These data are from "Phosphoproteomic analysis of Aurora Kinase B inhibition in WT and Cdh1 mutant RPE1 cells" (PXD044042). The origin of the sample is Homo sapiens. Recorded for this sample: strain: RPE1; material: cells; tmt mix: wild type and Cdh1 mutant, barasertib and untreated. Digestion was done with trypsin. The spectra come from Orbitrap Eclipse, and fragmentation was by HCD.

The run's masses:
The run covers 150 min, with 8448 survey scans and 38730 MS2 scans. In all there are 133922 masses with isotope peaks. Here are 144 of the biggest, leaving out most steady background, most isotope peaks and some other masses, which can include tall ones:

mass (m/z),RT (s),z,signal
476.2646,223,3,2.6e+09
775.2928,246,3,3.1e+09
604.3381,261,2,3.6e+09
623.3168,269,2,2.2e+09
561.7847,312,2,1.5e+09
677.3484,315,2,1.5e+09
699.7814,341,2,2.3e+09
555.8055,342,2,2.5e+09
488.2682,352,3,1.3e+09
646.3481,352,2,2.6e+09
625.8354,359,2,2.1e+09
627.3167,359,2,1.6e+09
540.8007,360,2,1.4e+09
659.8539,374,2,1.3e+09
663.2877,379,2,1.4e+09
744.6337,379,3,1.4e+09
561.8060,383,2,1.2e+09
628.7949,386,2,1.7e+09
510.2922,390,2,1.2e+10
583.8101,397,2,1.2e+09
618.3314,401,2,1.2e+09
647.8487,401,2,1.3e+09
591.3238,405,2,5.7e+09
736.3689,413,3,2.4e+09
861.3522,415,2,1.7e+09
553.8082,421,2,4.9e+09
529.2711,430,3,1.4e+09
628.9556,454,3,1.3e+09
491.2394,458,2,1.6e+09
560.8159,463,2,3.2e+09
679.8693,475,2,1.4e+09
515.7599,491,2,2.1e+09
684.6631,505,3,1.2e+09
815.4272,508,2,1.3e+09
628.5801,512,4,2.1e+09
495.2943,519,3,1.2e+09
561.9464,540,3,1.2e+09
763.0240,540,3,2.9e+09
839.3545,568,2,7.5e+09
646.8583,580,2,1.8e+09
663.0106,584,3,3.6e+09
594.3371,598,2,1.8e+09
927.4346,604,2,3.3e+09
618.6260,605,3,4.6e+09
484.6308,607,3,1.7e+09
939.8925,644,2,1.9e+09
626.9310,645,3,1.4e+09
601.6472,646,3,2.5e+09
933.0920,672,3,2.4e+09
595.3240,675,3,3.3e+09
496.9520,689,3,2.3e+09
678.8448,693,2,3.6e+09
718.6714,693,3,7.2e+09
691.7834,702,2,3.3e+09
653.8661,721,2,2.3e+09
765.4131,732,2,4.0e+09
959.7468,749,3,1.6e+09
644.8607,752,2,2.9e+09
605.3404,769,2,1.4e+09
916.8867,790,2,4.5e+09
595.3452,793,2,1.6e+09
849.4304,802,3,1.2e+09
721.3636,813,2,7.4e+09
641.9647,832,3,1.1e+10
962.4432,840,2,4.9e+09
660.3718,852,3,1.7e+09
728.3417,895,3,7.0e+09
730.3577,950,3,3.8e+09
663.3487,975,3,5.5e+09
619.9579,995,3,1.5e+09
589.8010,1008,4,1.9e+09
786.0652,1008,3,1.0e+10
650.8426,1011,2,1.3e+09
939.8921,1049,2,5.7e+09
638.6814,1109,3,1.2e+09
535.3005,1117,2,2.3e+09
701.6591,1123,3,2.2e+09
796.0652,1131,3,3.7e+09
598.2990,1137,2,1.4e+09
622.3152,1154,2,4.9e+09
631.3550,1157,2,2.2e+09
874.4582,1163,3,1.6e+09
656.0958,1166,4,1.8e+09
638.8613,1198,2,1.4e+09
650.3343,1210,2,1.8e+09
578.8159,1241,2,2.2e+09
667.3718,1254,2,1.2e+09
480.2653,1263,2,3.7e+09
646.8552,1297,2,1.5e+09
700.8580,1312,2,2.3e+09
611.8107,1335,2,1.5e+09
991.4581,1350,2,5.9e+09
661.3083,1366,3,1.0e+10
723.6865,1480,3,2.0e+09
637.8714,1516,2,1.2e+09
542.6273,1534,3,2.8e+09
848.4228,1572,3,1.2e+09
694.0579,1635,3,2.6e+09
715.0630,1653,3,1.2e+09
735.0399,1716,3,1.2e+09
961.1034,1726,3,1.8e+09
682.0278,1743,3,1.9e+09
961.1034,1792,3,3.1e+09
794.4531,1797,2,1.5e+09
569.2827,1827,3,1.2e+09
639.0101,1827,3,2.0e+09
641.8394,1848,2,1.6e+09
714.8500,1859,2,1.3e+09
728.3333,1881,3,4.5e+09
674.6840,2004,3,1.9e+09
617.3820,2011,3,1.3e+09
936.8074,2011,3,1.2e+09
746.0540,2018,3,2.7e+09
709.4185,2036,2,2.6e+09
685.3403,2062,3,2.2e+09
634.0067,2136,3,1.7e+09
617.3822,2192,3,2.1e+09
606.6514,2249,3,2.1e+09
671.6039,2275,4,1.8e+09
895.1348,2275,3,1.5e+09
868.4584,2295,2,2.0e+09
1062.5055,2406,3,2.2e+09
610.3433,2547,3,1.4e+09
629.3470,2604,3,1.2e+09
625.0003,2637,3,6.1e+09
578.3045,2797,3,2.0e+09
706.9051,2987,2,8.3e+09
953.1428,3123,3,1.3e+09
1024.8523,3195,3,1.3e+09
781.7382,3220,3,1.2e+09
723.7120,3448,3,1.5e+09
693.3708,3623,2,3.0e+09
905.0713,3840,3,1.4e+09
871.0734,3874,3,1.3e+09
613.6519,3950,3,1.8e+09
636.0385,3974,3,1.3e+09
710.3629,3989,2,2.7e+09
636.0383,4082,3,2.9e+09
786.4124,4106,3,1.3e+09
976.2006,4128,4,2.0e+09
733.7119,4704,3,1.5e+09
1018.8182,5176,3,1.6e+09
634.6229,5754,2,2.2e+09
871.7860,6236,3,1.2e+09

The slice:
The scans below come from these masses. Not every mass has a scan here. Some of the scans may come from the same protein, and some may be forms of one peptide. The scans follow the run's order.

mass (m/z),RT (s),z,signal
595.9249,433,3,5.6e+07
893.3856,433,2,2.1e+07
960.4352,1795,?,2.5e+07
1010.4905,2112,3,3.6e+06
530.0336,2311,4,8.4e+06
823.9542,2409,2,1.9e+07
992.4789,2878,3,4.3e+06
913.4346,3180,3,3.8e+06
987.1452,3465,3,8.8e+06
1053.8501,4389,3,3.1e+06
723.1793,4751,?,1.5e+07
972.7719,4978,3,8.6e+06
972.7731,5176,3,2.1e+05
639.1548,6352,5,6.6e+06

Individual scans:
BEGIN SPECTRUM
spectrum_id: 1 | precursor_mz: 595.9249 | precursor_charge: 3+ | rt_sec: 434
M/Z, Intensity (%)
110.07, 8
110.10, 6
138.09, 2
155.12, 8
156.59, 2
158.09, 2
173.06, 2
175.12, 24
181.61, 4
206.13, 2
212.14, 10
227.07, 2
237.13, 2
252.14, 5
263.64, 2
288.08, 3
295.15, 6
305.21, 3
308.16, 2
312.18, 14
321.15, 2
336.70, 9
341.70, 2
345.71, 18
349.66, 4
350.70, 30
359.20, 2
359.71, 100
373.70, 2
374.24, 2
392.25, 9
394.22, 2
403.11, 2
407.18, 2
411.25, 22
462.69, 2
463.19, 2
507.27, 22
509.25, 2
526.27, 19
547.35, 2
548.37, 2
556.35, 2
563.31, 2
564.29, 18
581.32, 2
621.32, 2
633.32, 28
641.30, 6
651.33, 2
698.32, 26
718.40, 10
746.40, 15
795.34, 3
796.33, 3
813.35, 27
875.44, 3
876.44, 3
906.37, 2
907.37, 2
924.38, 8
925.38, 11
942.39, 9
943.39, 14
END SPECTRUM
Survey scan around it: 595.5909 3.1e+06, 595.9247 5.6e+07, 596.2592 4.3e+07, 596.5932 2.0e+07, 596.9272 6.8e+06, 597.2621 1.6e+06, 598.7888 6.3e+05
Peptide: (tmtpro)-SDGS(ph)LEDGDDVHR
Probability: 99%
Protein: Serine incorporator 1 (SERINC1, Q9NRX5)
Fragment annotation: 110.07 immonium H | 156.59 y2++ | 158.09 y1-NH3 | 173.06 int. DG | 175.12 y1 | 206.13 y3++ | 237.13 int. VH | 263.64 y4++ | 288.08 int. DGD | 295.15 y2-NH3 | 305.21 intact tag | 312.18 y2 | 321.15 y5++ | 349.66 y6++ | 392.25 b1 | 394.22 y3-NH3 | 403.11 int. DGDD | 407.18 y7++ | 411.25 y3 | 462.69 y8-H2O++ | 463.19 y8-H2O++ 13C | 507.27 b2 | 509.25 y4-NH3 | 526.27 y4 | 564.29 b3 | 633.32 b4-H3PO4 | 641.30 y5 | 698.32 y6 | 746.40 b5-H3PO4 | 795.34 y7-H2O | 813.35 y7 | 875.44 b6-H3PO4 | 876.44 b6-H3PO4 13C | 924.38 y8-H2O | 942.39 y8

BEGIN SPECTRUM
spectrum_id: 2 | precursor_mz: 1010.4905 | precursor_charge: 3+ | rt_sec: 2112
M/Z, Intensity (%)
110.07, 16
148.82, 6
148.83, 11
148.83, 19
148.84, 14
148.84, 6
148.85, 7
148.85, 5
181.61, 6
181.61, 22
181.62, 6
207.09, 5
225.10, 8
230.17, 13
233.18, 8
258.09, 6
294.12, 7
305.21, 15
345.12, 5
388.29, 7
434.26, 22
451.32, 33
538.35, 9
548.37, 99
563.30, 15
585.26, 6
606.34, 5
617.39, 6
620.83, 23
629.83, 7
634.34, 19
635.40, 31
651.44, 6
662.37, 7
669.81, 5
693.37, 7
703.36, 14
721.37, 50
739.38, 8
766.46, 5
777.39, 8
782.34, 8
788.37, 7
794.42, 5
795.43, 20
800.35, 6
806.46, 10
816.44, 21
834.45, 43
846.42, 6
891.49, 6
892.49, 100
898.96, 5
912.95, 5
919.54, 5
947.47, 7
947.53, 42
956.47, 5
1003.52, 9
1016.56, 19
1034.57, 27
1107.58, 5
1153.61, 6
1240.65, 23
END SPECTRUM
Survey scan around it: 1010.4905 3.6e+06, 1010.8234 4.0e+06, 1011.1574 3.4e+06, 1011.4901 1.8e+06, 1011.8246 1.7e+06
Peptide: (tmtpro)-EEASLLSHS(ph)PGTSNQSQPC(cam)SPK(tmtpro)
Probability: 98%
Protein: mRNA (2'-O-methyladenosine-N(6)-)-methyltransferase (PCIF1, Q9H4Z3)
Fragment annotation: 110.07 immonium H | 207.09 int. SH-H2O | 225.10 int. SH | 258.09 int. PC(cam) | 305.21 intact tag | 345.12 int. PC(cam)S | 434.26 b1 | 451.32 y1 | 548.37 y2 | 563.30 b2 | 585.26 int. PGTSNQ | 606.34 a3 | 617.39 y3-H2O | 620.83 b9-H3PO4++ | 634.34 b3 | 635.40 y3 | 669.81 b9++ | 693.37 a4 | 703.36 b4-H2O | 721.37 b4 | 788.37 b12-H2O++ | 795.43 y4 | 806.46 a5 | 816.44 b5-H2O | 834.45 b5 | 846.42 y13++ | 892.49 y5 | 912.95 b15-H3PO4++ | 919.54 a6 | 947.53 b6 | 956.47 b16-H3PO4++ | 1003.52 y6-NH3 | 1016.56 b7-H2O | 1034.57 b7 | 1107.58 y7 | 1153.61 b8-H2O | 1240.65 b9-H3PO4

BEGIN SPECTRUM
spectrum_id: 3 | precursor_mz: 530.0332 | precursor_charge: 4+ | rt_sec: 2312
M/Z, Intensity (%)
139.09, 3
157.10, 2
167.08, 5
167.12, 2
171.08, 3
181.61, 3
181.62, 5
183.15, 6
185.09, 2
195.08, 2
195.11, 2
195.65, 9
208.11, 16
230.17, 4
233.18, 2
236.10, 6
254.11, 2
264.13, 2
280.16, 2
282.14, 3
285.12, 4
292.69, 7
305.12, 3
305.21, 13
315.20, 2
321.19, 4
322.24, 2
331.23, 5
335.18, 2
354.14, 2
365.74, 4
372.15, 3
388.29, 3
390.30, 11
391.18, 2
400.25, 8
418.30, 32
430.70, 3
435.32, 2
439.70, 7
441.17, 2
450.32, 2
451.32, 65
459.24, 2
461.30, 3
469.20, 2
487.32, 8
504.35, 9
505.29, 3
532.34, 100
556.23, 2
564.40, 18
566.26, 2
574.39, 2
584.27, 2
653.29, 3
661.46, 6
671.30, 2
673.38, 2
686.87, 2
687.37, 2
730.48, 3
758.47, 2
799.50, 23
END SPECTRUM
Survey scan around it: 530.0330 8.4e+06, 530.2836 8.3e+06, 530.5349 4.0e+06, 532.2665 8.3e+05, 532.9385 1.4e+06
Peptide: (tmtpro)-INPPSSGGTSSS(ph)PIK(tmtpro)
Probability: 80%
Other possibilities: another sequence or form (20%)
Protein: POU domain, class 2, transcription factor 1 (POU2F1, P14859), if the peptide is right
Fragment annotation: 157.10 int. PS-CO | 167.08 int. PS-H2O | 167.12 int. PP-CO | 185.09 int. PS | 195.11 int. PP | 264.13 int. PPS-H2O | 282.14 int. PPS | 305.21 intact tag | 331.23 y3++ | 365.74 y4-H3PO4++ | 390.30 a1 | 418.30 b1 | 451.32 y1 | 504.35 a2 | 532.34 b2 | 564.40 y2 | 661.46 y3 | 730.48 y4-H3PO4

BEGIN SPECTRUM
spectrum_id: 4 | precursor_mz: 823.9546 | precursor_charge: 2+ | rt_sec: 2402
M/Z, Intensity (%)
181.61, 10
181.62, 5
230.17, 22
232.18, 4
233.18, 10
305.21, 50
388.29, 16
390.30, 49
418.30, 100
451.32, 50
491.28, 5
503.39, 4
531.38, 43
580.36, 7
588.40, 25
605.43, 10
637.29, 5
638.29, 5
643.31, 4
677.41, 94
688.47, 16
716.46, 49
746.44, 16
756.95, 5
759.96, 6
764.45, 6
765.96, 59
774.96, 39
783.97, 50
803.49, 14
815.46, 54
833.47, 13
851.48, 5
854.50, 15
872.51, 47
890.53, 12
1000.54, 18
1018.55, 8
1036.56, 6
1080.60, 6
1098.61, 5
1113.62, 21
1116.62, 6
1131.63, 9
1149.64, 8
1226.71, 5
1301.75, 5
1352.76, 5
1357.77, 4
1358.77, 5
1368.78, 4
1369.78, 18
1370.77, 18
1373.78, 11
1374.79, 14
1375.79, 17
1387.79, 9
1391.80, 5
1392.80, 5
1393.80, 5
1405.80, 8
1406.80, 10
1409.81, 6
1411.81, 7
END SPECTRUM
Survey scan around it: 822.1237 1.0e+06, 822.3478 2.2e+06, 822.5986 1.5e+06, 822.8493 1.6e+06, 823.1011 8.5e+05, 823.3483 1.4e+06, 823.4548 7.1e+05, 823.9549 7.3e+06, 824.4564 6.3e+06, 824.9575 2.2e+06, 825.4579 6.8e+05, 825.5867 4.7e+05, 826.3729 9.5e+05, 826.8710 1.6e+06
Peptide: (tmtpro)-ILGQSS(ph)PEK(tmtpro)
Probability: 98%
Protein: AT-rich interactive domain-containing protein 4A (ARID4A, P29374)
Fragment annotation: 305.21 intact tag | 390.30 a1 | 418.30 b1 | 451.32 y1 | 503.39 a2 | 531.38 b2 | 580.36 y2 | 588.40 b3 | 677.41 y3 | 688.47 a4 | 716.46 b4 | 746.44 y4-H3PO4 | 774.96 precursor-H3PO4++ | 803.49 b5 | 833.47 y5-H3PO4 | 872.51 b6-H3PO4 | 1018.55 y7-H3PO4 | 1098.61 b8-H3PO4 | 1131.63 y8-H3PO4

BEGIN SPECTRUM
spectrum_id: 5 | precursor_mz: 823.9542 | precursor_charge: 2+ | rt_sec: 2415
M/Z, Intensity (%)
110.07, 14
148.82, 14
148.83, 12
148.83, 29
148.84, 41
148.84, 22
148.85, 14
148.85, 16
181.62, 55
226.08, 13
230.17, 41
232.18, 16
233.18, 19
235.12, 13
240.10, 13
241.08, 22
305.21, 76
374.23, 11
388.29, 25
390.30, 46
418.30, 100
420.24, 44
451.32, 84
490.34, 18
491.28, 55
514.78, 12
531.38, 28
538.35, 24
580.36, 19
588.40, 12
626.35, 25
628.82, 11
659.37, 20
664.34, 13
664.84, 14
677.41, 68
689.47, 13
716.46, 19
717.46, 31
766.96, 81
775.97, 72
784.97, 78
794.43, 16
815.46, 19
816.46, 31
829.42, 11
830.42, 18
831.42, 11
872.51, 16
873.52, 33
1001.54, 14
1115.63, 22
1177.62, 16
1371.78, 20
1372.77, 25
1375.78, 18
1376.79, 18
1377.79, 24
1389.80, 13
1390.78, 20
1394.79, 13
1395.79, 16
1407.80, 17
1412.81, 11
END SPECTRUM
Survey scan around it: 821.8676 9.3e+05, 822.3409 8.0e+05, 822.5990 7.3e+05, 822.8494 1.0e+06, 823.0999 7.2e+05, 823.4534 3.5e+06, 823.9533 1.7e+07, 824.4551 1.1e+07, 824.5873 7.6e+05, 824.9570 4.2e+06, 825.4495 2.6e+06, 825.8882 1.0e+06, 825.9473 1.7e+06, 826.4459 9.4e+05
Same precursor as scan 4 and at about the same time. Shared peaks include scan 4's b1, b2, b3, b4, y1, y2 and y3.
Peptide: (tmtpro)-ILGQSS(ph)PEK(tmtpro)
Probability: 80%
Other possibilities: (tmtpro)-ILGQS(ph)SPEK(tmtpro) (15%)
Too few site-determining ions to place the modification firmly.
Protein: AT-rich interactive domain-containing protein 4A (ARID4A, P29374)
Fragment annotation, assuming the first: 305.21 intact tag | 390.30 a1 | 418.30 b1 | 451.32 y1 | 531.38 b2 | 580.36 y2 | 588.40 b3 | 677.41 y3 | 716.46 b4 | 872.51 b6-H3PO4

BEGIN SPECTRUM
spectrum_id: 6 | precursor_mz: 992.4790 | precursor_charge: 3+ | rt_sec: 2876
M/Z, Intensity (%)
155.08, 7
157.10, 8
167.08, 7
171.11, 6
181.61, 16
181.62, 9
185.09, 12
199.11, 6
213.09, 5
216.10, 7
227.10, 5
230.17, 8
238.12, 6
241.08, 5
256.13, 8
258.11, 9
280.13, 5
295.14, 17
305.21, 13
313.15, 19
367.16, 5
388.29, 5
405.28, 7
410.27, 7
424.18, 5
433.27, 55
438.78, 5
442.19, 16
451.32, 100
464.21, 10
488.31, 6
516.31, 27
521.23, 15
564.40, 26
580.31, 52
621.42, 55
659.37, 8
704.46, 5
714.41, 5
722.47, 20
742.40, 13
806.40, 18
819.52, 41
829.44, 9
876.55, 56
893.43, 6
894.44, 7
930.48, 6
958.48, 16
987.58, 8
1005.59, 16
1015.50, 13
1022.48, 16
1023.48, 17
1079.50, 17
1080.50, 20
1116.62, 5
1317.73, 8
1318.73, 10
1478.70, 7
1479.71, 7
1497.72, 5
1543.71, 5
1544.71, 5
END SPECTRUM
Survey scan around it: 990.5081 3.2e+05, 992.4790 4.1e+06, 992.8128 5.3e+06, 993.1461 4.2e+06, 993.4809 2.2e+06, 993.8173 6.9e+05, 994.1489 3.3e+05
Peptide: (tmtpro)-QM(ox)PESEGPS(ph)SLDPSQEGPTGLK(tmtpro)
Probability: 50%
Other possibilities: (tmtpro)-QM(ox)PESEGPSS(ph)LDPSQEGPTGLK(tmtpro) (45%)
Too few site-determining ions to place the modification firmly.
Protein: Sequestosome-1 (SQSTM1, Q13501)
Fragment annotation, assuming the first: 155.08 int. GP | 157.10 int. PS-CO | 167.08 int. PS-H2O | 171.11 int. GL | 185.09 int. PS | 199.11 int. PT | 213.09 int. DP | 216.10 int. SQ | 227.10 int. PE | 238.12 int. GPT-H2O | 256.13 int. GPT | 258.11 int. QE | 295.14 int. PSQ-H2O | 305.21 intact tag | 313.15 int. PSQ | 405.28 a1 | 410.27 y5++ | 433.27 b1 | 438.78 y6++ | 442.19 int. PSQE | 451.32 y1 | 516.31 b2-CH4SO | 564.40 y2 | 580.31 b2 | 621.42 y3 | 659.37 y10++ | 704.46 y4-H2O | 722.47 y4 | 742.40 b4-CH4SO | 806.40 b4 | 819.52 y5 | 829.44 b5-CH4SO | 876.55 y6 | 893.43 b5 | 894.44 b5 13C | 958.48 b6-CH4SO | 987.58 y7-H2O | 1005.59 y7 | 1015.50 b7-CH4SO | 1022.48 b6 | 1023.48 b6 13C | 1079.50 b7 | 1080.50 b7 13C | 1116.62 y8-NH3 | 1317.73 y10 | 1318.73 y10 13C

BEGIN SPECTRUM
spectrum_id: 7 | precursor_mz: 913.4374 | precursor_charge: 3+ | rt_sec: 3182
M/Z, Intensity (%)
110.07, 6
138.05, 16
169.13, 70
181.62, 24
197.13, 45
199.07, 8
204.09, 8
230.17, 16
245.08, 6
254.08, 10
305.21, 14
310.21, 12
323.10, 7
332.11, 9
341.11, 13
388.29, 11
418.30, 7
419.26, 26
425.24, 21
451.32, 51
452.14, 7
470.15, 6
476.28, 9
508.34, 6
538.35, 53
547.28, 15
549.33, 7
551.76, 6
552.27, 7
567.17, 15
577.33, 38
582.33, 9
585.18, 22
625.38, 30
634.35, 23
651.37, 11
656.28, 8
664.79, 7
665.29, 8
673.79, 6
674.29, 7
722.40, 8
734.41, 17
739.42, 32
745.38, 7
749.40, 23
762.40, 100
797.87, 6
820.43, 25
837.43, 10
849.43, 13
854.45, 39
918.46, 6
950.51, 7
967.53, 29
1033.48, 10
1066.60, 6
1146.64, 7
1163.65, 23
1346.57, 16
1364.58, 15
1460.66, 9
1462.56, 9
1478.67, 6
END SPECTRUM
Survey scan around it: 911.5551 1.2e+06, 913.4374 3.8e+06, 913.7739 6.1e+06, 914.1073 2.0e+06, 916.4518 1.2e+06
Peptide: (tmtpro)-NGTGQSS(ph)DSEDLPVLDNSSK(tmtpro)
Probability: 80%
Other possibilities: (tmtpro)-NGTGQSSDS(ph)EDLPVLDNSSK(tmtpro) (15%)
Too few site-determining ions to place the modification firmly.
Protein: AT-rich interactive domain-containing protein 4A (ARID4A, P29374)
Fragment annotation, assuming the first: 169.13 int. PV-CO | 197.13 int. PV | 245.08 int. ED | 305.21 intact tag | 310.21 int. LPV | 332.11 int. DSE | 419.26 b1 | 425.24 int. DLPV | 451.32 y1 | 476.28 b2 | 538.35 y2 | 549.33 a3 | 577.33 b3 | 582.33 y8++ | 625.38 y3 | 634.35 b4 | 722.40 y4-NH3 | 734.41 a5 | 739.42 y4 | 745.38 b5-NH3 | 762.40 b5 | 837.43 y5-NH3 | 849.43 b6 | 854.45 y5 | 918.46 b7-H3PO4 | 950.51 y6-NH3 | 967.53 y6 | 1033.48 b8-H3PO4 | 1066.60 y7 | 1146.64 y8-NH3 | 1163.65 y8 | 1364.58 b11-H3PO4 | 1462.56 b11

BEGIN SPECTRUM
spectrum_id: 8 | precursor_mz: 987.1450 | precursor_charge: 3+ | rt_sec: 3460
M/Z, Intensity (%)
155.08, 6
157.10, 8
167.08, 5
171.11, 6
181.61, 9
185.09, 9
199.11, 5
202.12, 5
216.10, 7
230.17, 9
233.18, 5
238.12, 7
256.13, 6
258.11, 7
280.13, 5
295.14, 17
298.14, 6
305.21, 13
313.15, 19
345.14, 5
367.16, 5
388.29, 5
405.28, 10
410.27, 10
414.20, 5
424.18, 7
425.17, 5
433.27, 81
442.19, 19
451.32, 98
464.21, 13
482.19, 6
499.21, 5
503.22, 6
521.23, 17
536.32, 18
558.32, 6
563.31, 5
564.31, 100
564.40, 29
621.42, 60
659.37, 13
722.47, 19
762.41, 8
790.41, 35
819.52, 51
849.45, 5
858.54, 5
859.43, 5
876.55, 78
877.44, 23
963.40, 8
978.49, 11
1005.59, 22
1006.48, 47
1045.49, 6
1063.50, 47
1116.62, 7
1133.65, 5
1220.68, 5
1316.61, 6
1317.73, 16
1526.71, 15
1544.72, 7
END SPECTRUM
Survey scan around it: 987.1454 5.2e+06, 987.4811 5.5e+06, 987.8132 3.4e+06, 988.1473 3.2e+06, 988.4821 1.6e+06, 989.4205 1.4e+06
Peptide: (tmtpro)-QMPESEGPSS(ph)LDPSQEGPTGLK(tmtpro)
Probability: 50%
Other possibilities: (tmtpro)-QMPESEGPS(ph)SLDPSQEGPTGLK(tmtpro) (50%)
Too few site-determining ions to place the modification firmly.
Protein: Sequestosome-1 (SQSTM1, Q13501)
Fragment annotation, assuming the first: 155.08 int. GP | 157.10 int. PS-CO | 167.08 int. PS-H2O | 171.11 int. GL | 185.09 int. PS | 199.11 int. PT | 216.10 int. SQ | 238.12 int. GPT-H2O | 256.13 int. GPT | 258.11 int. QE | 295.14 int. PSQ-H2O | 305.21 intact tag | 313.15 int. PSQ | 345.14 int. SQE | 405.28 a1 | 410.27 y5++ | 433.27 b1 | 442.19 int. PSQE | 451.32 y1 | 499.21 int. PSQEG | 536.32 a2 | 558.32 y8-H2O++ | 564.31 b2 | 564.40 y2 | 621.42 y3 | 659.37 y10++ | 722.47 y4 | 762.41 a4 | 790.41 b4 | 819.52 y5 | 849.45 a5 | 858.54 y6-H2O | 859.43 b5-H2O | 876.55 y6 | 877.44 b5 | 978.49 a6 | 1005.59 y7 | 1006.48 b6 | 1045.49 b7-H2O | 1063.50 b7 | 1116.62 y8-NH3 | 1133.65 y8 | 1220.68 y9 | 1316.61 b10-H3PO4 | 1317.73 y10 | 1544.72 b12-H3PO4

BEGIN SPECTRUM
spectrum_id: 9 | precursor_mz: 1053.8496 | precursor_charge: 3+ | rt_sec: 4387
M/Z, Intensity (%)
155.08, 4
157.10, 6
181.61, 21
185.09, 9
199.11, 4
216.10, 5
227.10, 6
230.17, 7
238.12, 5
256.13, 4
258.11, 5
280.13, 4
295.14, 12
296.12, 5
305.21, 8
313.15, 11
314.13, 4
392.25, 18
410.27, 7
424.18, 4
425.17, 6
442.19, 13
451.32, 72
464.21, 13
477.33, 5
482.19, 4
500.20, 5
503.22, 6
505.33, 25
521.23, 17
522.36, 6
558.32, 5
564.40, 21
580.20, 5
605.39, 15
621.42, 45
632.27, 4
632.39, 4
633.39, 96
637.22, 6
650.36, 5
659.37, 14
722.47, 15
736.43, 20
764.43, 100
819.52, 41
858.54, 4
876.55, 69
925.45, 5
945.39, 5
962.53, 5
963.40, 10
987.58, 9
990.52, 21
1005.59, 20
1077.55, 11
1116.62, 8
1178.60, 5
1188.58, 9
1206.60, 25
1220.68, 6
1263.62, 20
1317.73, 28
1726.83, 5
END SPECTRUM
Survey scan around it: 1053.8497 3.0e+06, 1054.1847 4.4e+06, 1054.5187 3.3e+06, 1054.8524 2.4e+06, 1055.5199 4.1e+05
Peptide: (tmtpro)-SLQMPESEGPS(ph)SLDPSQEGPTGLK(tmtpro)
Probability: 50%
Other possibilities: (tmtpro)-SLQMPESEGPSS(ph)LDPSQEGPTGLK(tmtpro) (50%)
Too few site-determining ions to place the modification firmly.
Protein: Sequestosome-1 (SQSTM1, Q13501)
Fragment annotation, assuming the first: 155.08 int. GP | 157.10 int. PS-CO | 185.09 int. PS | 199.11 int. PT | 216.10 int. SQ | 227.10 int. PE | 238.12 int. GPT-H2O | 256.13 int. GPT | 258.11 int. QE | 295.14 int. PSQ-H2O | 296.12 int. PES-H2O | 305.21 intact tag | 313.15 int. PSQ | 314.13 int. PES | 392.25 b1 | 410.27 y5++ | 442.19 int. PSQE | 451.32 y1 | 477.33 a2 | 500.20 int. PESEG | 505.33 b2 | 558.32 y8-H2O++ | 564.40 y2 | 580.20 int. PS(ph)SLD | 605.39 a3 | 621.42 y3 | 633.39 b3 | 650.36 y10-H2O++ | 659.37 y10++ | 722.47 y4 | 736.43 a4 | 764.43 b4 | 819.52 y5 | 858.54 y6-H2O | 876.55 y6 | 962.53 a6 | 987.58 y7-H2O | 990.52 b6 | 1005.59 y7 | 1077.55 b7 | 1116.62 y8-NH3 | 1178.60 a8 | 1188.58 b8-H2O | 1206.60 b8 | 1220.68 y9 | 1263.62 b9 | 1317.73 y10

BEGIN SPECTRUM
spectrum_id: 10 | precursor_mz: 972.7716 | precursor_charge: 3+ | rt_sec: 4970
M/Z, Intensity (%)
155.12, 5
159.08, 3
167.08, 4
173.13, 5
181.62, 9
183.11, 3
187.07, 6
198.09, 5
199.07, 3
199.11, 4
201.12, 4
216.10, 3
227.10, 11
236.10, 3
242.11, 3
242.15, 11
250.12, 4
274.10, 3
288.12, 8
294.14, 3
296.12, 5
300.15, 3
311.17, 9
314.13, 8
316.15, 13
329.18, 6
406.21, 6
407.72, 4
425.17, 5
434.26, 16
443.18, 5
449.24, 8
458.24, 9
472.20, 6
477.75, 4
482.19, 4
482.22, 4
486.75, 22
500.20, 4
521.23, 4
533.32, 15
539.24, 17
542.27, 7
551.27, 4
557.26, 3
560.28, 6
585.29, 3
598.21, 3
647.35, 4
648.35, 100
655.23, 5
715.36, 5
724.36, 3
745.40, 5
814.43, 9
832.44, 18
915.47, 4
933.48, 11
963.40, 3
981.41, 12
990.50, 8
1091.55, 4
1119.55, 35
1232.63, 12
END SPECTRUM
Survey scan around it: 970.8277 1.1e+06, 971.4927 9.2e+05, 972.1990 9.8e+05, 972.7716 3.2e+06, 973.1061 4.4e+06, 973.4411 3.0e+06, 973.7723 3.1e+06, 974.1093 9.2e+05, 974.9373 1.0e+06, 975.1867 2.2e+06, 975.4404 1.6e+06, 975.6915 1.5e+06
Peptide: (tmtpro)-EVDPSTGELQSLQMPESEGPSS(ph)LD
Probability: 90%
Other possibilities: (tmtpro)-EVDPSTGELQSLQMPESEGPS(ph)SLD (10%)
Too few site-determining ions to place the modification firmly.
Protein: Sequestosome-1 (SQSTM1, Q13501)
Fragment annotation, assuming the first: 159.08 int. TG | 173.13 int. SL-CO | 183.11 int. SL-H2O | 187.07 int. GE | 198.09 int. QS-H2O | 199.11 int. PE-CO | 201.12 int. SL | 216.10 int. QS | 227.10 int. PE | 242.11 int. GPS | 242.15 int. LQ | 274.10 int. SEG | 288.12 int. TGE | 296.12 int. PES-H2O | 300.15 int. GEL | 311.17 int. LQS-H2O | 314.13 int. PES | 316.15 y3-H3PO4 | 329.18 int. LQS | 434.26 b1 | 443.18 int. PESE | 472.20 int. PSTGE | 500.20 int. PESEG | 533.32 b2 | 557.26 y6-H3PO4 | 585.29 int. PSTGEL | 598.21 y5 | 648.35 b3 | 655.23 y6 | 745.40 b4 | 814.43 b5-H2O | 832.44 b5 | 915.47 b6-H2O | 933.48 b6 | 990.50 b7 | 1091.55 a8 | 1119.55 b8 | 1232.63 b9

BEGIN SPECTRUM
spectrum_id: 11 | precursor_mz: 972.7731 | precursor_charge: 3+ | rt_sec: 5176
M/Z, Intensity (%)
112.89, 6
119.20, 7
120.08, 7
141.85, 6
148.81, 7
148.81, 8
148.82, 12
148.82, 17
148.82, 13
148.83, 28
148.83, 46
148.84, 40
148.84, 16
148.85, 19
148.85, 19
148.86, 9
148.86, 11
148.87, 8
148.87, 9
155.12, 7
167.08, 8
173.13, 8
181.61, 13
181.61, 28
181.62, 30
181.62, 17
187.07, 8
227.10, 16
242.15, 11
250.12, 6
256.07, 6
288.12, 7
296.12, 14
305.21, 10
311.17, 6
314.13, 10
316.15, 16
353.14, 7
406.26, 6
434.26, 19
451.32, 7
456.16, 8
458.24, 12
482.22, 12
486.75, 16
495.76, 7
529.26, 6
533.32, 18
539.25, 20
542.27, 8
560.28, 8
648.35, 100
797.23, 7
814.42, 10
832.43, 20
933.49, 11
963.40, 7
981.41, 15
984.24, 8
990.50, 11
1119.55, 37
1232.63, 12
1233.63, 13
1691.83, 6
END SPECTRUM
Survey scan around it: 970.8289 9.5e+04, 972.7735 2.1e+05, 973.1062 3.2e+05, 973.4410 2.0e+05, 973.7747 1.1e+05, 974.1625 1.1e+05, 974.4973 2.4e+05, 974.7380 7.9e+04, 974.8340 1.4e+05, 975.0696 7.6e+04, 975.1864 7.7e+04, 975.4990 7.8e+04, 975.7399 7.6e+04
Peptide: (tmtpro)-EVDPSTGELQSLQMPESEGPSS(ph)LD
Probability: 40%
Other possibilities: (tmtpro)-EVDPSTGELQSLQMPES(ph)EGPSSLD (20%); (tmtpro)-EVDPSTGELQS(ph)LQMPESEGPSSLD (15%); (tmtpro)-EVDPSTGELQSLQMPESEGPS(ph)SLD (10%)
Too few site-determining ions to place the modification firmly.
Protein: Sequestosome-1 (SQSTM1, Q13501)
Fragment annotation, assuming the first: 288.12 int. TGE | 296.12 int. PES-H2O | 305.21 intact tag | 314.13 int. PES | 316.15 y3-H3PO4 | 406.26 a1 | 434.26 b1 | 533.32 b2 | 648.35 b3 | 814.42 b5-H2O | 832.43 b5 | 933.49 b6 | 990.50 b7 | 1119.55 b8 | 1232.63 b9 | 1233.63 b9 13C

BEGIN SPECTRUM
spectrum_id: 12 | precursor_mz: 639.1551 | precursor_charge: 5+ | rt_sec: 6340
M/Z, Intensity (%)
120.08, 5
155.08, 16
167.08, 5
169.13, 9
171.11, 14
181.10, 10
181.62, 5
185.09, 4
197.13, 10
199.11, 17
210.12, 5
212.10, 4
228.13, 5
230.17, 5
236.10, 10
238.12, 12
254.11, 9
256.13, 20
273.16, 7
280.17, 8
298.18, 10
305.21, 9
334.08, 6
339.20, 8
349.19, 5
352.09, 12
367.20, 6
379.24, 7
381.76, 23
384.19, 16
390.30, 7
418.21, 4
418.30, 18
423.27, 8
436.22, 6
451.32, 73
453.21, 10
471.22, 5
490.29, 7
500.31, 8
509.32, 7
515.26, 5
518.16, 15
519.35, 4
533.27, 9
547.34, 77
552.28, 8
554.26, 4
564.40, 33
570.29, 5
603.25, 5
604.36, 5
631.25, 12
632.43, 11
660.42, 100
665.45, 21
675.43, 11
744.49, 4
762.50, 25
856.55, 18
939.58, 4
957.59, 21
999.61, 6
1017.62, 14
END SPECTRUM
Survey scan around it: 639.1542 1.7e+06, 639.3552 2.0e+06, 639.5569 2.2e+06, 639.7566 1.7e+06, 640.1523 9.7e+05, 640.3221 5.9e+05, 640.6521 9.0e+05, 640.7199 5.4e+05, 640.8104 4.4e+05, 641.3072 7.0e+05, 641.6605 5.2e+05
Peptide: (tmtpro)-IEIPVTPTGQSVPSS(ph)PSIPGTPTLK(tmtpro)
Probability: 45%
Other possibilities: (tmtpro)-IEIPVTPTGQS(ph)VPSSPSIPGTPTLK(tmtpro) (15%); (tmtpro)-IEIPVTPTGQSVPSSPS(ph)IPGTPTLK(tmtpro) (10%); (tmtpro)-IEIPVTPTGQSVPS(ph)SPSIPGTPTLK(tmtpro) (10%); another sequence or form (20%)
Too few site-determining ions to place the modification firmly.
Protein: mRNA (2'-O-methyladenosine-N(6)-)-methyltransferase (PCIF1, Q9H4Z3), if the peptide is right
Fragment annotation, assuming the first: 155.08 int. PG | 167.08 int. PS-H2O | 169.13 int. PV-CO | 171.11 int. TP-CO | 181.10 int. TP-H2O | 185.09 int. PS | 197.13 int. PV | 199.11 int. TP | 238.12 int. PTG-H2O | 256.13 int. PTG | 280.17 int. PVT-H2O | 298.18 int. PVT | 305.21 intact tag | 334.08 int. PSS(ph)-H2O | 352.09 int. PSS(ph) | 381.76 y4++ | 384.19 int. PTGQ | 390.30 a1 | 418.30 b1 | 423.27 y5-H2O++ | 451.32 y1 | 471.22 int. PTGQS | 500.31 y7-H2O++ | 509.32 y7++ | 519.35 a2 | 547.34 b2 | 564.40 y2 | 570.29 int. PTGQSV | 632.43 a3 | 660.42 b3 | 665.45 y3 | 744.49 y4-H2O | 762.50 y4 | 856.55 b5 | 939.58 b6-H2O | 957.59 b6 | 999.61 y7-H2O | 1017.62 y7

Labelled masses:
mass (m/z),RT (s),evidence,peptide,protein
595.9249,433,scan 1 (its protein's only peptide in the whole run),(tmtpro)-SDGS(ph)LEDGDDVHR,SERINC1 (rests on one peptide)
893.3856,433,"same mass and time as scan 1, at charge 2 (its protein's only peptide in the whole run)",(tmtpro)-SDGS(ph)LEDGDDVHR,SERINC1 (rests on one peptide)
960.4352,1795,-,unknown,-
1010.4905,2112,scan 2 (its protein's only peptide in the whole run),(tmtpro)-EEASLLSHS(ph)PGTSNQSQPC(cam)SPK(tmtpro),PCIF1 (rests on one peptide)
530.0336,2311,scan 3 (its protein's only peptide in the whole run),(tmtpro)-INPPSSGGTSSS(ph)PIK(tmtpro) (uncertain),"POU2F1, if the peptide is right (rests on one peptide)"
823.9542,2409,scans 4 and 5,(tmtpro)-ILGQSS(ph)PEK(tmtpro),ARID4A
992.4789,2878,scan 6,(tmtpro)-QM(ox)PESEGPS(ph)SLDPSQEGPTGLK(tmtpro) (site uncertain),SQSTM1
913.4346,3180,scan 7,(tmtpro)-NGTGQSS(ph)DSEDLPVLDNSSK(tmtpro) (site uncertain),ARID4A
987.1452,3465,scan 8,(tmtpro)-QMPESEGPSS(ph)LDPSQEGPTGLK(tmtpro) (site uncertain),SQSTM1
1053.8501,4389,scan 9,(tmtpro)-SLQMPESEGPS(ph)SLDPSQEGPTGLK(tmtpro) (site uncertain),SQSTM1
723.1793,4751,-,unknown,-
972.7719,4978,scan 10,(tmtpro)-EVDPSTGELQSLQMPESEGPSS(ph)LD (site uncertain),SQSTM1
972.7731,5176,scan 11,(tmtpro)-EVDPSTGELQSLQMPESEGPSS(ph)LD (site uncertain),SQSTM1
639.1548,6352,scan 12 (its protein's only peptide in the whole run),(tmtpro)-IEIPVTPTGQSVPSS(ph)PSIPGTPTLK(tmtpro) (only a guess),"PCIF1, if the peptide is right (rests on one peptide)"

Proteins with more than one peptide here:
- Scans 4, 5 and 7: 2 peptides of AT-rich interactive domain-containing protein 4A (ARID4A, P29374). These scans cover residues 859-867 and 1103-1122 of its 1257 residues.
- Scans 6, 8, 9, 10 and 11: 3 peptides of Sequestosome-1 (SQSTM1, Q13501). These scans cover residues 345-378 of its 440 residues.